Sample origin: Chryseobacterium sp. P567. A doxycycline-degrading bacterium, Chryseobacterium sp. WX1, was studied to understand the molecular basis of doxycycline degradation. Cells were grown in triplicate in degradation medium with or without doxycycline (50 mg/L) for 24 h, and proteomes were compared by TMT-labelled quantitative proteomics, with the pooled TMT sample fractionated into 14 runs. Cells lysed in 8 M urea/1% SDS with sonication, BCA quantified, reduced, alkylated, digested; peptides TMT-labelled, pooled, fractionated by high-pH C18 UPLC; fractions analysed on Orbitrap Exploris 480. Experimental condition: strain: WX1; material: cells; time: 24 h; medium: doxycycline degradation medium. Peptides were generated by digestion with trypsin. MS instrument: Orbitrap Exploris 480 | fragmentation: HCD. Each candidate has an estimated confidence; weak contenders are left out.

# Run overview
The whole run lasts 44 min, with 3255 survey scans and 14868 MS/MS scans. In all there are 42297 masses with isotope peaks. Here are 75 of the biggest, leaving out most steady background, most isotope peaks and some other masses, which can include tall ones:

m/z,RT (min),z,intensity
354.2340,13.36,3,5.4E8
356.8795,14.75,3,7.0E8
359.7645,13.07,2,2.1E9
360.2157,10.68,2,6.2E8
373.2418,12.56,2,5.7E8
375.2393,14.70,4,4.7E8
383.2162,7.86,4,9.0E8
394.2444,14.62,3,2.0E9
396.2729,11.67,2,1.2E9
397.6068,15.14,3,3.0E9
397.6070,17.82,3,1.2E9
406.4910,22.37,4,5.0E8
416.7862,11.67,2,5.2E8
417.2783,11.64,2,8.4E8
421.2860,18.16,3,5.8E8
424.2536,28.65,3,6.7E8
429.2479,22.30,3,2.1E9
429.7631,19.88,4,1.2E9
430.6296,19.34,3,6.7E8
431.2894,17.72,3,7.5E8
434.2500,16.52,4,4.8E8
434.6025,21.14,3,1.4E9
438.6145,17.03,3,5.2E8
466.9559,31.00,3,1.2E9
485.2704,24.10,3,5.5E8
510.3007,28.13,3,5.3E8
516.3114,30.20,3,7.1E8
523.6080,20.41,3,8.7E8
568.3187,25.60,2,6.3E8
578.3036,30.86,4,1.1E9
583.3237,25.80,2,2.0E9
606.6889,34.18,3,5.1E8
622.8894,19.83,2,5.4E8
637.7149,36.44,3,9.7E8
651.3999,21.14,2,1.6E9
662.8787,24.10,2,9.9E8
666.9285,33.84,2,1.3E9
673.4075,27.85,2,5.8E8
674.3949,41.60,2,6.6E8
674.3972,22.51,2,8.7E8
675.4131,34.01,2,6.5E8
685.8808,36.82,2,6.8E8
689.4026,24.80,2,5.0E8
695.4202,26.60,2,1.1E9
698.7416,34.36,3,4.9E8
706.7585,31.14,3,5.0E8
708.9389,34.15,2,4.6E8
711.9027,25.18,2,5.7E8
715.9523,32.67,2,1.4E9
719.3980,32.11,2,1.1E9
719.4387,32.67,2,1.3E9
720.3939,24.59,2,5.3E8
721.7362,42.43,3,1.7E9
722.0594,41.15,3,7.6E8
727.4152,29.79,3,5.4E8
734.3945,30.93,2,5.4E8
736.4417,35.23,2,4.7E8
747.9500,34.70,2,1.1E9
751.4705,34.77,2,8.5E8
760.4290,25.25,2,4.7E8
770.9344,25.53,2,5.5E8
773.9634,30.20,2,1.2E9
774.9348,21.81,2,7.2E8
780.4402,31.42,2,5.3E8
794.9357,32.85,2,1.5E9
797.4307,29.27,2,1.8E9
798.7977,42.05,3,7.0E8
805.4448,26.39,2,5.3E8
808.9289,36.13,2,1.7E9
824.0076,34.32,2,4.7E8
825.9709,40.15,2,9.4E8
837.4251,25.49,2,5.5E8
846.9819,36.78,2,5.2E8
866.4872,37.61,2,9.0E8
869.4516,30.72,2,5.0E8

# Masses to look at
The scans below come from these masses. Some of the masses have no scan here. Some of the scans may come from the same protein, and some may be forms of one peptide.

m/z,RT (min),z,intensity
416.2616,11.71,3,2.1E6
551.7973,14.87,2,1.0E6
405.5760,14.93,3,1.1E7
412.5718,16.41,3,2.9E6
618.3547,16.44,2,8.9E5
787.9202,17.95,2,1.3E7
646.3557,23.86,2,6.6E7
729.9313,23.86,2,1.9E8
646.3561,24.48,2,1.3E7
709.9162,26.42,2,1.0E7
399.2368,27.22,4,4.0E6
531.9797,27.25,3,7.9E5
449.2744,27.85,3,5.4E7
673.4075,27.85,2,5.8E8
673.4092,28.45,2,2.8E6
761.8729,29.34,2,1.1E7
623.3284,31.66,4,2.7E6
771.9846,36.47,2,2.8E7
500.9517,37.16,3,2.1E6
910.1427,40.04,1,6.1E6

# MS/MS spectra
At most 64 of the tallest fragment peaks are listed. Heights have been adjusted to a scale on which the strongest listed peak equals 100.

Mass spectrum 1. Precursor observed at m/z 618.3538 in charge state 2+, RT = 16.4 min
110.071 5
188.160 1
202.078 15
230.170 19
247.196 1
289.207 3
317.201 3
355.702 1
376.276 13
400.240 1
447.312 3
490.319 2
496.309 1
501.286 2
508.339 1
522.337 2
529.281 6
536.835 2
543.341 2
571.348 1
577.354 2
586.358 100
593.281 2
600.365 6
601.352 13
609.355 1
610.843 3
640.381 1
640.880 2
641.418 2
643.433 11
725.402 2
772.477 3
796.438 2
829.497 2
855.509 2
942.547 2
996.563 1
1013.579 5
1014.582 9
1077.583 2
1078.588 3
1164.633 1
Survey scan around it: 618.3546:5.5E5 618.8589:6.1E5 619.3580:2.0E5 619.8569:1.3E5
Interpretation: [TMT6plex]-SM[Oxidation]EPVAK[TMT6plex]
Estimated probability: 0.90
Protein: Chaperone protein DnaK (dnaK, A0A411DJJ7, Chryseobacterium indologenes)
Ions assigned: 586.36 -> precursor-CH4SO²⁺ | 230.17 -> tag ion | 376.28 -> y1 | 643.43 -> y4 | 529.28 -> b3-CH4SO | 289.21 -> a1 | 447.31 -> y2 | 317.20 -> b1 | 772.48 -> y5 | 796.44 -> b6-CH4SO | 593.28 -> b3 | 855.51 -> y6-CH4SO | 725.40 -> b5-CH4SO | 400.24 -> b2-CH4SO | 609.36 -> precursor-H2O²⁺

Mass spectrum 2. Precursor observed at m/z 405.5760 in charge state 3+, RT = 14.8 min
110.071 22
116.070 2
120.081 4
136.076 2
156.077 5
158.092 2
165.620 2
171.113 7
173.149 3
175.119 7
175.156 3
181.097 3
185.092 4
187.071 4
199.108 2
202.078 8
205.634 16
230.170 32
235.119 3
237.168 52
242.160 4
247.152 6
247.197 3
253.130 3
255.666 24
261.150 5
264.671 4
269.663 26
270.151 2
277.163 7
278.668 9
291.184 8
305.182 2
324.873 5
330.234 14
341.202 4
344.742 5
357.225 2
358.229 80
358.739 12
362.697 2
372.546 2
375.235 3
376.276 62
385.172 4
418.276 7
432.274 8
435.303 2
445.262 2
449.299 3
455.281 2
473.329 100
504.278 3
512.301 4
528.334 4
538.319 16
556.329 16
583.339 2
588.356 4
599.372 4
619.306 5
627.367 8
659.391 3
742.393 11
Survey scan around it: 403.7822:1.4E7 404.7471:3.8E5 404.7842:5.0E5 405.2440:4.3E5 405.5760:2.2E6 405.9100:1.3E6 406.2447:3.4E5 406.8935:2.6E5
Interpretation: [TMT6plex]-QPTADPK[TMT6plex]
Estimated probability: 0.99
Protein: NTF2-like N-terminal transpeptidase (EU348_18255, A0A411DRM0, Chryseobacterium indologenes)
Ions assigned: 473.33 -> y2 | 358.23 -> b1 | 376.28 -> y1 | 237.17 -> y2²⁺ | 230.17 -> tag ion | 538.32 -> b3-H2O | 556.33 -> b3 | 330.23 -> a1 | 742.39 -> b5 | 627.37 -> b4 | 171.11 -> internal PT-CO | 385.17 -> internal PTAD | 588.36 -> y3 | 599.37 -> a4 | 187.07 -> internal AD | 528.33 -> a3 | 181.10 -> internal PT-H2O | 659.39 -> y4 | 455.28 -> b2 | 199.11 -> internal PT

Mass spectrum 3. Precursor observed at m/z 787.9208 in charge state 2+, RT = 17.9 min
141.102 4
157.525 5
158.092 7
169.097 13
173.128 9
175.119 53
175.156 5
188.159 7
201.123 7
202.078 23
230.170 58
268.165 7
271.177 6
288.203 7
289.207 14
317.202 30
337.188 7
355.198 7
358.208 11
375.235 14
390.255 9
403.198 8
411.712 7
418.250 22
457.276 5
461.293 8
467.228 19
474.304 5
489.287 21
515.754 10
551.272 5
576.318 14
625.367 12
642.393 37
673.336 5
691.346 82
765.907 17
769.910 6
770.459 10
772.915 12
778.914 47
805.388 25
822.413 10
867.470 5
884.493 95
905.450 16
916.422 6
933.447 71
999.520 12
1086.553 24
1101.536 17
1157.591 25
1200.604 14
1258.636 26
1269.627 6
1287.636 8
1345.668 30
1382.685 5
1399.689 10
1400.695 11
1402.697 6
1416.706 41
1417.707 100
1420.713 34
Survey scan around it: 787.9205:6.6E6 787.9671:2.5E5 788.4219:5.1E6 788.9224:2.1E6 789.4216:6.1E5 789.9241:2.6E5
Interpretation: [TMT6plex]-STASDNQPAVSIR
Estimated probability: 0.99
Protein: Chaperone protein DnaK (dnaK, A0A411DJJ7, Chryseobacterium indologenes)
Ions assigned: 884.49 -> y8 | 691.35 -> b5 | 933.45 -> b7 | 230.17 -> tag ion | 175.12 -> y1 | 778.91 -> precursor-H2O²⁺ | 642.39 -> y6 | 317.20 -> b1 | 1258.64 -> y12 | 1157.59 -> y11 | 805.39 -> b6 | 1086.55 -> y10 | 418.25 -> b2 | 489.29 -> b3 | 1101.54 -> b9 | 905.45 -> a7 | 1200.60 -> b10 | 375.24 -> y3 | 576.32 -> b4 | 289.21 -> a1 | 169.10 -> internal PA | 625.37 -> y6-NH3 | 999.52 -> y9 | 358.21 -> y3-NH3 | 173.13 -> internal SI-CO | 390.26 -> a2 | 461.29 -> a3 | 1287.64 -> b11 | 355.20 -> internal PAVS | 158.09 -> y1-NH3 | 268.17 -> internal PAV | 201.12 -> internal SI | 288.20 -> y2 | 271.18 -> y2-NH3 | 1269.63 -> b11-H2O | 916.42 -> b7-NH3 | 867.47 -> y8-NH3 | 673.34 -> b5-H2O | 457.28 -> y4-NH3 | 474.30 -> y4 | 141.10 -> internal PA-CO

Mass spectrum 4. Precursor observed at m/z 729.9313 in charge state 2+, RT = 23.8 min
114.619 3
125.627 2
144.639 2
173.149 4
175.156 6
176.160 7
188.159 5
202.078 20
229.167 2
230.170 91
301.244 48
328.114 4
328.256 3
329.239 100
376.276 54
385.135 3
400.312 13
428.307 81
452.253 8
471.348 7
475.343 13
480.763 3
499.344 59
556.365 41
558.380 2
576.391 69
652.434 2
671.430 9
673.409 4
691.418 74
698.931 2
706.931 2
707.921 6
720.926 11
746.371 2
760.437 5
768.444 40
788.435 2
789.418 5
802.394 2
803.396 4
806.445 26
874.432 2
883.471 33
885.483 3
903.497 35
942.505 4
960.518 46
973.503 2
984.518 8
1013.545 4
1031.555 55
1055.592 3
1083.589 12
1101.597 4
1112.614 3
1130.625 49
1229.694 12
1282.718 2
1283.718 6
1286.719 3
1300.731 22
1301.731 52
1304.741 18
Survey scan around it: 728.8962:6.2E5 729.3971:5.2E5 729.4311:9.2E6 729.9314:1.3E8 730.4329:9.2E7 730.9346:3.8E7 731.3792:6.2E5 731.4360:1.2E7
Interpretation: [TMT6plex]-VVAGPN[Deamidated]DTVK[TMT6plex]
Estimated probability: 0.99
Protein: Chaperone protein DnaK (dnaK, A0A411DJJ7, Chryseobacterium indologenes)
Ions assigned: 329.24 -> b1 | 230.17 -> tag ion | 428.31 -> b2 | 691.42 -> y4 | 576.39 -> y3 | 499.34 -> b3 | 1031.56 -> y8 | 376.28 -> y1 | 1130.63 -> y9 | 301.24 -> a1 | 960.52 -> y7 | 556.37 -> b4 | 768.44 -> b6 | 903.50 -> y6 | 883.47 -> b7 | 806.45 -> y5 | 475.34 -> y2 | 400.31 -> a2 | 1083.59 -> b9 | 720.93 -> precursor-H2O²⁺ | 984.52 -> b8 | 452.25 -> y6²⁺ | 471.35 -> a3 | 789.42 -> y5-NH3 | 673.41 -> y4-H2O | 328.11 -> internal PN[Deamidated]D | 942.51 -> y7-H2O | 1013.55 -> y8-H2O | 480.76 -> y7²⁺ | 1055.59 -> a9 | 1112.61 -> y9-H2O | 885.48 -> y6-H2O | 385.14 -> internal GPN[Deamidated]D | 788.44 -> y5-H2O | 558.38 -> y3-H2O

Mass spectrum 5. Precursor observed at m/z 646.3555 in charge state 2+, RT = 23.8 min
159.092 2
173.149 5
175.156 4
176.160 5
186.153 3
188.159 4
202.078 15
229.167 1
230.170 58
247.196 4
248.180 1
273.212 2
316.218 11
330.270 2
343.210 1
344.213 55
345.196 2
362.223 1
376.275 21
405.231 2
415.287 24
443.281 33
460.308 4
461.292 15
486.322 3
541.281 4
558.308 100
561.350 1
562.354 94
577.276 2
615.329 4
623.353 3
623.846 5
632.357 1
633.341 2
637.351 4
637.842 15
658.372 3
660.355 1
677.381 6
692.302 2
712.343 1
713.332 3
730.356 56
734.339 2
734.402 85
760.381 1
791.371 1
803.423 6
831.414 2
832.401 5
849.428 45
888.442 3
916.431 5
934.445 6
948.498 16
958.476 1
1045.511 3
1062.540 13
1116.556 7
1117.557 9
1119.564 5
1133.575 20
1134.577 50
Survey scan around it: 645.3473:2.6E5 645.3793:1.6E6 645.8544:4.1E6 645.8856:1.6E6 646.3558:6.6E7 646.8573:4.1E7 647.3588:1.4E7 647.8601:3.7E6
Interpretation: [TMT6plex]-NVN[Deamidated]GDWK[TMT6plex]
Estimated probability: 0.99
Protein: NTF2-like N-terminal transpeptidase (EU348_18255, A0A411DRM0, Chryseobacterium indologenes)
Ions assigned: 558.31 -> b3 | 562.35 -> y2 | 734.40 -> y4 | 230.17 -> tag ion | 730.36 -> b5 | 344.21 -> b1 | 849.43 -> y5 | 443.28 -> b2 | 415.29 -> a2 | 376.28 -> y1 | 948.50 -> y6 | 637.84 -> precursor-NH3²⁺ | 316.22 -> a1 | 677.38 -> y3 | 832.40 -> y5-NH3 | 916.43 -> b6 | 637.35 -> precursor-H2O²⁺ | 541.28 -> b3-NH3 | 615.33 -> b4 | 888.44 -> a6 | 713.33 -> b5-NH3 | 831.41 -> y5-H2O | 159.09 -> W immonium | 712.34 -> b5-H2O | 660.36 -> y3-NH3

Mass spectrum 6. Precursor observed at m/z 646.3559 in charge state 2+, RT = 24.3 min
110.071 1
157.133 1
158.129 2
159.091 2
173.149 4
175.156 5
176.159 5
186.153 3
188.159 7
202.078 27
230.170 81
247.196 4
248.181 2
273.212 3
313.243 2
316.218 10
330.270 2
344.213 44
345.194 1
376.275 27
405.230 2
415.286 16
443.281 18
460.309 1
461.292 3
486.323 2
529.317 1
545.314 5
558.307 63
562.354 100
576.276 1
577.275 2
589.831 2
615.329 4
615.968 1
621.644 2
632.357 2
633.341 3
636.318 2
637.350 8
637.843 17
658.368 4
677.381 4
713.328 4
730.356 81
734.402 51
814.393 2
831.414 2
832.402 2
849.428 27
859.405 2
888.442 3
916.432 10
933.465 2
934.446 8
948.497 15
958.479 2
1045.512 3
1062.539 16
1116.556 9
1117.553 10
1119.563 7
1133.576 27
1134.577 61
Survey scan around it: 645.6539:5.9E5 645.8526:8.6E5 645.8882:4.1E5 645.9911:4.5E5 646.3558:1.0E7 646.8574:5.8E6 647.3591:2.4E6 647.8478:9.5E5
The same precursor as scan 5. The peaks in common include that scan's b5, b6, y1, y2, y3, y4, y5 and y6.
Interpretation: [TMT6plex]-NVN[Deamidated]GDWK[TMT6plex]
Estimated probability: 0.99
Protein: NTF2-like N-terminal transpeptidase (EU348_18255, A0A411DRM0, Chryseobacterium indologenes)
Ions assigned: 562.35 -> y2 | 230.17 -> tag ion | 730.36 -> b5 | 558.31 -> b3 | 734.40 -> y4 | 344.21 -> b1 | 376.28 -> y1 | 849.43 -> y5 | 443.28 -> b2 | 637.84 -> precursor-NH3²⁺ | 415.29 -> a2 | 948.50 -> y6 | 316.22 -> a1 | 916.43 -> b6 | 637.35 -> precursor-H2O²⁺ | 615.33 -> b4 | 677.38 -> y3 | 713.33 -> b5-NH3 | 888.44 -> a6 | 832.40 -> y5-NH3 | 159.09 -> W immonium | 831.41 -> y5-H2O

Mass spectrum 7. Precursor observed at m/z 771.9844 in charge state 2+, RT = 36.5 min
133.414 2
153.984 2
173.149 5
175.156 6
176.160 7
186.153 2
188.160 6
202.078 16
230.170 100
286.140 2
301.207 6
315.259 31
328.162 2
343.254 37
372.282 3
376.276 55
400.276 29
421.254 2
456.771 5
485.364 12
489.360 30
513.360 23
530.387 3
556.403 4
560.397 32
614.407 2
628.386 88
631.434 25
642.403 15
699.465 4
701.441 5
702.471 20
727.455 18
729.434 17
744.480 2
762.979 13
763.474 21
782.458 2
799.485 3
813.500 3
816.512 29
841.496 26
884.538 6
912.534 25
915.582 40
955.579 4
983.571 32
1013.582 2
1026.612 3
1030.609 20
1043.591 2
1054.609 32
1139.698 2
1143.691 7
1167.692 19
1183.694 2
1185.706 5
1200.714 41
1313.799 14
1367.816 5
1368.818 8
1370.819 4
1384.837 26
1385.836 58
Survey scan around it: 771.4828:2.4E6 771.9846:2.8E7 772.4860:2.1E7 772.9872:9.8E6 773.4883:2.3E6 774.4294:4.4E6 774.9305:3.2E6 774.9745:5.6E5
Interpretation: [TMT6plex]-IGLDVNAAALK[TMT6plex]
Estimated probability: 0.99
Protein: NTF2-like N-terminal transpeptidase (EU348_18255, A0A411DRM0, Chryseobacterium indologenes)
Ions assigned: 230.17 -> tag ion | 628.39 -> b4 | 376.28 -> y1 | 1200.71 -> y10 | 915.58 -> y7 | 343.25 -> b1 | 983.57 -> b8 | 1054.61 -> b9 | 560.40 -> y3 | 315.26 -> a1 | 489.36 -> y2 | 400.28 -> b2 | 816.51 -> y6 | 841.50 -> b6 | 631.43 -> y4 | 912.53 -> b7 | 513.36 -> b3 | 763.47 -> precursor-NH3²⁺ | 702.47 -> y5 | 1030.61 -> y8 | 1167.69 -> b10 | 727.46 -> b5 | 762.98 -> precursor-H2O²⁺ | 485.36 -> a3 | 1143.69 -> y9 | 884.54 -> a7 | 955.58 -> a8 | 1026.61 -> a9 | 372.28 -> a2 | 813.50 -> a6 | 799.49 -> y6-NH3 | 1183.69 -> y10-NH3 | 286.14 -> internal GLD | 1139.70 -> a10 | 614.41 -> y4-NH3 | 1013.58 -> y8-NH3 | 328.16 -> internal NAAA

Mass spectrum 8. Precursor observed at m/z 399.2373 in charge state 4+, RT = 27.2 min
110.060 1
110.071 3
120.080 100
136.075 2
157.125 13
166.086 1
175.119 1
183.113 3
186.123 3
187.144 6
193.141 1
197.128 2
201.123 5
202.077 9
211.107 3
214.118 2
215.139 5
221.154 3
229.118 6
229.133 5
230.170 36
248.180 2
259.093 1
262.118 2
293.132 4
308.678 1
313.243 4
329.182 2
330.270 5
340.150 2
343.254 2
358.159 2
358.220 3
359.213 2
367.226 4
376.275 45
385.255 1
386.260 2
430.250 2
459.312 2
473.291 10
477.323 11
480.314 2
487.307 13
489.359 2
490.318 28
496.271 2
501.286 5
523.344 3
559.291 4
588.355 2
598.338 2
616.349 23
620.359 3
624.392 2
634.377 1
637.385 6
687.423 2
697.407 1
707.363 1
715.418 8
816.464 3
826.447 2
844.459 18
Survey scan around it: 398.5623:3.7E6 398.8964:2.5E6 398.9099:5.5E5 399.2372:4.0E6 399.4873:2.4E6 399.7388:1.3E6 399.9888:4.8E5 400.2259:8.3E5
Interpretation: K[TMT6plex]EEVEIFNK[TMT6plex]
Estimated probability: 0.90
Protein: Chaperone protein DnaK (dnaK, A0A411DJJ7, Chryseobacterium indologenes)
Ions assigned: 120.08 -> F immonium | 376.28 -> y1 | 230.17 -> tag ion | 490.32 -> y2 | 616.35 -> b3 | 844.46 -> b5 | 487.31 -> b2 | 473.29 -> y2-NH3 | 715.42 -> b4 | 229.12 -> internal EV | 637.39 -> y3 | 201.12 -> internal EV-CO | 330.27 -> a1 | 367.23 -> y4-NH3²⁺ | 816.46 -> a5 | 620.36 -> y3-NH3 | 211.11 -> internal EV-H2O | 588.36 -> a3 | 340.15 -> internal EEV-H2O | 358.16 -> internal EEV | 598.34 -> b3-H2O | 826.45 -> b5-H2O | 687.42 -> a4 | 459.31 -> a2 | 262.12 -> internal FN | 259.09 -> internal EE | 308.68 -> b3²⁺ | 697.41 -> b4-H2O

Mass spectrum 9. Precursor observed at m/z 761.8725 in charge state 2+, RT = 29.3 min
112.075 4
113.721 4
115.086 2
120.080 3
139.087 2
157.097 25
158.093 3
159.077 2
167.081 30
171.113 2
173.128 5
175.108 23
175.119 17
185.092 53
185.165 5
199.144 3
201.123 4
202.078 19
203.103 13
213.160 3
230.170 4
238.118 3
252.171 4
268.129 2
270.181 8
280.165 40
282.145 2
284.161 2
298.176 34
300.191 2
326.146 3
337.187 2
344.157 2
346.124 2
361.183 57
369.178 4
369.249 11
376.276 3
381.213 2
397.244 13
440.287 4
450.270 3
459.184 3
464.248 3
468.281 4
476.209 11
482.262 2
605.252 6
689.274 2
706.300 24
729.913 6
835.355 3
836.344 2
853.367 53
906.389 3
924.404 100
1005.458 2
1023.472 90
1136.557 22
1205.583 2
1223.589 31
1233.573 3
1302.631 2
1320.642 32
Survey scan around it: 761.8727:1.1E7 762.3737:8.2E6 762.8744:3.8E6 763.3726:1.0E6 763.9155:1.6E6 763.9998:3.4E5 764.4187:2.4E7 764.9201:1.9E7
Interpretation: TTPSIVAFTEDGER
Estimated probability: 0.99
Protein: Chaperone protein DnaK (dnaK, A0A411DJJ7, Chryseobacterium indologenes)
Ions assigned: 924.40 -> y8 | 1023.47 -> y9 | 361.18 -> y3 | 185.09 -> b2-H2O | 853.37 -> y7 | 280.17 -> internal PSI-H2O | 298.18 -> internal PSI | 1320.64 -> y12 | 1223.59 -> y11 | 706.30 -> y6 | 175.11 -> a2 | 1136.56 -> y10 | 175.12 -> y1 | 203.10 -> b2 | 397.24 -> internal PSIV | 476.21 -> y4 | 605.25 -> y5 | 185.17 -> internal IV-CO | 173.13 -> internal SI-CO | 468.28 -> internal PSIVA | 369.18 -> b4-H2O | 201.12 -> internal SI | 459.18 -> y4-NH3 | 906.39 -> y8-H2O | 158.09 -> y1-NH3 | 213.16 -> internal IV | 835.36 -> y7-H2O | 120.08 -> F immonium | 1005.46 -> y9-H2O | 482.26 -> b5-H2O | 836.34 -> y7-NH3 | 344.16 -> y3-NH3 | 1205.58 -> y11-H2O | 689.27 -> y6-NH3 | 282.15 -> b3-H2O | 171.11 -> internal VA | 1302.63 -> y12-H2O | 346.12 -> internal TED | 300.19 -> internal SIV

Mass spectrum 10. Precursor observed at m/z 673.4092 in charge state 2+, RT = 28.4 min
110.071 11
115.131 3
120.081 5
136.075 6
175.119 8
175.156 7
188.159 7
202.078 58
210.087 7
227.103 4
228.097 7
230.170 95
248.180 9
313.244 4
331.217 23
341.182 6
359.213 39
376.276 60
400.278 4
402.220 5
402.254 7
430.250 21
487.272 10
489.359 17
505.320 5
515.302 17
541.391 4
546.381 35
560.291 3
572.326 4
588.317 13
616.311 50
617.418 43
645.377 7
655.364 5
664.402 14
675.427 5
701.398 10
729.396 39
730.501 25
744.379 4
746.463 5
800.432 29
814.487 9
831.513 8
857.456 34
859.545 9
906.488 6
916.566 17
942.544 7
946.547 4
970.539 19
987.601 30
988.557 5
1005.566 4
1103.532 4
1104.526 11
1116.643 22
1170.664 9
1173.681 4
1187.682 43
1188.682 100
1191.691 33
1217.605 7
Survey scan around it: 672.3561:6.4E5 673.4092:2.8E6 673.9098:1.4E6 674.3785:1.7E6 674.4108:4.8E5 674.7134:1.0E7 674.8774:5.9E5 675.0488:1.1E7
Interpretation: [TMT6plex]-EAGEIAGLK[TMT6plex]
Estimated probability: 0.99
Protein: Chaperone protein DnaK (dnaK, A0A411DJJ7, Chryseobacterium indologenes)
Ions assigned: 230.17 -> tag ion | 376.28 -> y1 | 616.31 -> b4 | 617.42 -> y4 | 359.21 -> b1 | 729.40 -> b5 | 546.38 -> y3 | 857.46 -> b7 | 987.60 -> y8 | 800.43 -> b6 | 730.50 -> y5 | 331.22 -> a1 | 430.25 -> b2 | 970.54 -> b8 | 916.57 -> y7 | 489.36 -> y2 | 664.40 -> precursor-H2O²⁺ | 588.32 -> a4 | 701.40 -> a5 | 487.27 -> b3 | 859.55 -> y6 | 942.54 -> a8 | 402.25 -> a2

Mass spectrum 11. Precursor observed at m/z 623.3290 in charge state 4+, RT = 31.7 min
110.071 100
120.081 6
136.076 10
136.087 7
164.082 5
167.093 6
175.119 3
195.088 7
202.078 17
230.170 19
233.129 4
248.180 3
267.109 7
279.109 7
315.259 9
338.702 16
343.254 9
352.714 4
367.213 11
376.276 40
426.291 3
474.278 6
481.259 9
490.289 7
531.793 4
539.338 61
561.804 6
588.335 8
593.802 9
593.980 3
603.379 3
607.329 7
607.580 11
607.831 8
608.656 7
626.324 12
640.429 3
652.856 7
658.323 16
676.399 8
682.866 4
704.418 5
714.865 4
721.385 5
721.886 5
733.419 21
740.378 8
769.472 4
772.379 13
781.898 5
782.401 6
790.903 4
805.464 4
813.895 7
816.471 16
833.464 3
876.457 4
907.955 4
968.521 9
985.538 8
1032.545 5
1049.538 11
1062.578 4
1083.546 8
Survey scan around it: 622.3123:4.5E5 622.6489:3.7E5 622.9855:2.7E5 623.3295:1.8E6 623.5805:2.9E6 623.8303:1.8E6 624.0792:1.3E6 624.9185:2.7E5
Interpretation: [TMT6plex]-IM[Oxidation]ITESEHEIDTIGHYK[TMT6plex]
Estimated probability: 0.99
Protein: Vgr family protein (EU348_04380, A0A411DJ85, Chryseobacterium indologenes)
Ions assigned: 110.07 -> H immonium | 539.34 -> y2 | 376.28 -> y1 | 733.42 -> y4 | 230.17 -> tag ion | 658.32 -> b9²⁺ | 338.70 -> y3²⁺ | 772.38 -> b11²⁺ | 607.58 -> precursor-CH4SO⁴⁺+i | 367.21 -> y4²⁺ | 1049.54 -> b7 | 136.08 -> Y immonium | 593.80 -> b8²⁺ | 315.26 -> a1 | 481.26 -> y10³⁺ | 343.25 -> b1 | 985.54 -> b7-CH4SO | 676.40 -> y3 | 588.34 -> y8²⁺ | 607.83 -> precursor-CH4SO⁴⁺+2i | 195.09 -> internal GH | 652.86 -> y9²⁺ | 607.33 -> precursor-CH4SO⁴⁺ | 490.29 -> b2 | 267.11 -> internal EH | 813.90 -> b12-H2O²⁺ | 167.09 -> internal GH-CO | 474.28 -> y6²⁺ | 721.89 -> y10²⁺+i | 721.39 -> y10²⁺ | 704.42 -> b4 | 714.87 -> b10²⁺ | 805.46 -> a5 | 531.79 -> y7²⁺ | 1062.58 -> y7 | 907.96 -> b14²⁺ | 426.29 -> b2-CH4SO | 833.46 -> b5 | 603.38 -> b3

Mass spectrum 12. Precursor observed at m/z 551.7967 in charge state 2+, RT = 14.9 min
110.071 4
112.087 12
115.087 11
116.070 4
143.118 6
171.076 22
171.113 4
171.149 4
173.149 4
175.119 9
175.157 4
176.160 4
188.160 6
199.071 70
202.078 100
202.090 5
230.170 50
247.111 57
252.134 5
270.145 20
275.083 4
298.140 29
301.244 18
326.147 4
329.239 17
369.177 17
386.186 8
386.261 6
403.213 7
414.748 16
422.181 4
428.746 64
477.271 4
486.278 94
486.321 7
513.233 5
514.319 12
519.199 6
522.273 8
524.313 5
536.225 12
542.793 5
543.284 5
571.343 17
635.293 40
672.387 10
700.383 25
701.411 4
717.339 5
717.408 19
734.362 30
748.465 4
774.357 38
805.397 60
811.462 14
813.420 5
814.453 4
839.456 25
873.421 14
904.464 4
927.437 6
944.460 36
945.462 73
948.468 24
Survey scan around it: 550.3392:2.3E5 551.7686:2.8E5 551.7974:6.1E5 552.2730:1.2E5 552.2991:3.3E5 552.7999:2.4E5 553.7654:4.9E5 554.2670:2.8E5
Interpretation: [TMT6plex]-VGQGERPM
Estimated probability: 0.99
Protein: Chaperone protein DnaK (dnaK, A0A411DJJ7, Chryseobacterium indologenes)
Ions assigned: 428.75 -> b6²⁺ | 247.11 -> y2 | 230.17 -> tag ion | 774.36 -> y7 | 700.38 -> b5 | 839.46 -> b6-NH3 | 301.24 -> a1 | 571.34 -> b4 | 329.24 -> b1 | 514.32 -> b3 | 112.09 -> R-NH3 immonium | 672.39 -> a5 | 386.19 -> y3-NH3 | 403.21 -> y3 | 486.32 -> a3 | 386.26 -> b2 | 542.79 -> precursor-H2O²⁺ | 543.28 -> precursor-NH3²⁺ | 717.34 -> y6 | 477.27 -> b7²⁺

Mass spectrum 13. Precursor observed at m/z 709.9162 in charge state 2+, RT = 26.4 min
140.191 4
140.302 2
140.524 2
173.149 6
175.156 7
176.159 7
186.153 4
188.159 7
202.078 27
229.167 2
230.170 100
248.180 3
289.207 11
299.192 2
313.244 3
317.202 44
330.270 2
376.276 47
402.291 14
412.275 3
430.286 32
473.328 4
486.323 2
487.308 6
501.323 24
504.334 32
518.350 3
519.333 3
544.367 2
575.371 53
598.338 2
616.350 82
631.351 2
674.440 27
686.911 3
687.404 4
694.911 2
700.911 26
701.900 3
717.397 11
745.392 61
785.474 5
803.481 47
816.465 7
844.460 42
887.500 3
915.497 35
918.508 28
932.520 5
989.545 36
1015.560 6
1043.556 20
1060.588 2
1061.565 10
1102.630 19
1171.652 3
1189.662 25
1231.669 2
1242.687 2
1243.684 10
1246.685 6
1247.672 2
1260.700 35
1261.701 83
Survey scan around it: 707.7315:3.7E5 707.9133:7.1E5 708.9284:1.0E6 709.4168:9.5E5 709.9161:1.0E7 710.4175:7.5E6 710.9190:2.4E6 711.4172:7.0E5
Interpretation: [TMT6plex]-SLADEVAQK[TMT6plex]
Estimated probability: 0.99
Protein: NTF2-like N-terminal transpeptidase (EU348_18255, A0A411DRM0, Chryseobacterium indologenes)
Ions assigned: 230.17 -> tag ion | 616.35 -> b4 | 745.39 -> b5 | 575.37 -> y3 | 803.48 -> y5 | 376.28 -> y1 | 317.20 -> b1 | 844.46 -> b6 | 989.55 -> y7 | 915.50 -> b7 | 430.29 -> b2 | 504.33 -> y2 | 918.51 -> y6 | 674.44 -> y4 | 700.91 -> precursor-H2O²⁺ | 501.32 -> b3 | 1043.56 -> b8 | 1102.63 -> y8 | 402.29 -> a2 | 717.40 -> a5 | 289.21 -> a1 | 816.47 -> a6 | 487.31 -> y2-NH3 | 1015.56 -> a8 | 785.47 -> y5-H2O | 473.33 -> a3 | 412.28 -> b2-H2O | 887.50 -> a7 | 598.34 -> b4-H2O | 486.32 -> y2-H2O

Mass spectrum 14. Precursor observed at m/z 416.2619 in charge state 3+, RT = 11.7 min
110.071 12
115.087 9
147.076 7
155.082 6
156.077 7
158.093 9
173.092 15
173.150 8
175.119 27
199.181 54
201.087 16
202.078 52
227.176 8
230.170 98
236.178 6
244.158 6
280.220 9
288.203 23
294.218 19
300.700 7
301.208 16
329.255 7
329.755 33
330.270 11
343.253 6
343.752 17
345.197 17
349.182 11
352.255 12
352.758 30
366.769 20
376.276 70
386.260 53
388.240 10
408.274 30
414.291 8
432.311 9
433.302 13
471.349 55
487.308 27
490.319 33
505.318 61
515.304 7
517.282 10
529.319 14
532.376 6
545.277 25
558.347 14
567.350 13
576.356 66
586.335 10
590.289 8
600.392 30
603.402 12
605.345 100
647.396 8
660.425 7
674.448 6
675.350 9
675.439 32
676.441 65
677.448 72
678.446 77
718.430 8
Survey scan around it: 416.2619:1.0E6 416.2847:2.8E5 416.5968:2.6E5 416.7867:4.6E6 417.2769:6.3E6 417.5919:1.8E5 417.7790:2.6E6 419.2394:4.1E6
Interpretation: LK[TMT6plex]EAAEK[TMT6plex]
Estimated probability: 0.99
Protein: Chaperone protein DnaK (dnaK, A0A411DJJ7, Chryseobacterium indologenes)
Ions assigned: 230.17 -> tag ion | 376.28 -> y1 | 576.36 -> y3 | 505.32 -> y2 | 471.35 -> b2 | 600.39 -> b3 | 487.31 -> y2-H2O | 558.35 -> y3-H2O | 567.35 -> y6²⁺ | 227.18 -> b2-H2O²⁺ | 647.40 -> y4 | 300.70 -> b3²⁺ | 236.18 -> b2²⁺ | 244.16 -> y2-H2O²⁺

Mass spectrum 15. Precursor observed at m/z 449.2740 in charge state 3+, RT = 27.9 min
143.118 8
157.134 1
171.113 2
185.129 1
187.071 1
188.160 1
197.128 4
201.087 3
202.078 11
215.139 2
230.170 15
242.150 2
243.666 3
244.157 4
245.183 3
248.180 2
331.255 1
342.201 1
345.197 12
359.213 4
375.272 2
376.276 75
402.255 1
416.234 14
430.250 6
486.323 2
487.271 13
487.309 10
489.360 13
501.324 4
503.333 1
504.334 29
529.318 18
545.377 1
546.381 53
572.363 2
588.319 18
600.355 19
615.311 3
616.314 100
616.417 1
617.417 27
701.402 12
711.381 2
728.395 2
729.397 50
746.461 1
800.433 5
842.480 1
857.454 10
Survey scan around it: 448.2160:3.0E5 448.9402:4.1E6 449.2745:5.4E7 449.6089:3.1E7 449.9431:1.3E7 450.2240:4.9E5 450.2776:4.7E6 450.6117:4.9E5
Same neutral mass as scan 10, at another charge. The peaks in common include that scan's b4, b5, b6, b7, y1, y2, y3 and y4.
Interpretation: [TMT6plex]-EAGEIAGLK[TMT6plex]
Estimated probability: 0.99
Protein: Chaperone protein DnaK (dnaK, A0A411DJJ7, Chryseobacterium indologenes)
Ions assigned: 616.31 -> b4 | 376.28 -> y1 | 546.38 -> y3 | 729.40 -> b5 | 617.42 -> y4 | 588.32 -> a4 | 230.17 -> tag ion | 487.27 -> b3 | 489.36 -> y2 | 701.40 -> a5 | 857.45 -> b7 | 143.12 -> internal GL-CO | 430.25 -> b2 | 800.43 -> b6 | 359.21 -> b1 | 245.18 -> y2²⁺ | 242.15 -> internal IAG | 171.11 -> internal GL | 711.38 -> b5-H2O | 187.07 -> internal GE | 185.13 -> internal IA | 157.13 -> internal IA-CO | 402.26 -> a2

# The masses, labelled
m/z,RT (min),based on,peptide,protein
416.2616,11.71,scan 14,LK[TMT6plex]EAAEK[TMT6plex],dnaK
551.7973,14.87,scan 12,[TMT6plex]-VGQGERPM,dnaK
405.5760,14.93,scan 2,[TMT6plex]-QPTADPK[TMT6plex],NTF2-like N-terminal transpeptidase (A0A411DRM0)
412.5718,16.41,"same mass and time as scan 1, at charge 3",[TMT6plex]-SM[Oxidation]EPVAK[TMT6plex],dnaK
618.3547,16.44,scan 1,[TMT6plex]-SM[Oxidation]EPVAK[TMT6plex],dnaK
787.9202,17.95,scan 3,[TMT6plex]-STASDNQPAVSIR,dnaK
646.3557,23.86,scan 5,[TMT6plex]-NVN[Deamidated]GDWK[TMT6plex],NTF2-like N-terminal transpeptidase (A0A411DRM0)
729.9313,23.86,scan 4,[TMT6plex]-VVAGPN[Deamidated]DTVK[TMT6plex],dnaK
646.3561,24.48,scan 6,[TMT6plex]-NVN[Deamidated]GDWK[TMT6plex],NTF2-like N-terminal transpeptidase (A0A411DRM0)
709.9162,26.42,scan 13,[TMT6plex]-SLADEVAQK[TMT6plex],NTF2-like N-terminal transpeptidase (A0A411DRM0)
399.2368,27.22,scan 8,K[TMT6plex]EEVEIFNK[TMT6plex],dnaK
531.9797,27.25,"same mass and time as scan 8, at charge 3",K[TMT6plex]EEVEIFNK[TMT6plex],dnaK
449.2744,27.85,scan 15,[TMT6plex]-EAGEIAGLK[TMT6plex],dnaK
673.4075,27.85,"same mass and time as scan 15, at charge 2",[TMT6plex]-EAGEIAGLK[TMT6plex],dnaK
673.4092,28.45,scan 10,[TMT6plex]-EAGEIAGLK[TMT6plex],dnaK
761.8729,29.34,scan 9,TTPSIVAFTEDGER,dnaK
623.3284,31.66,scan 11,[TMT6plex]-IM[Oxidation]ITESEHEIDTIGHYK[TMT6plex],Vgr family protein (A0A411DJ85)
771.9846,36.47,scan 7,[TMT6plex]-IGLDVNAAALK[TMT6plex],NTF2-like N-terminal transpeptidase (A0A411DRM0)
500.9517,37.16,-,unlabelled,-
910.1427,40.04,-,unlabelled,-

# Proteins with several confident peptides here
- Scans 1, 3, 4, 8, 9, 10, 12, 14 and 15: 8 peptides of Chaperone protein DnaK (dnaK, A0A411DJJ7, Chryseobacterium indologenes). These scans cover residues 35-48, 91-100, 154-162, 256-262, 310-316, 421-441 and 524-532 of its 632 residues.
- Scans 2, 5, 6, 7 and 13: 4 peptides of NTF2-like N-terminal transpeptidase (EU348_18255, A0A411DRM0, Chryseobacterium indologenes). These scans cover residues 88-96, 235-245, 293-299 and 386-392 of its 399 residues.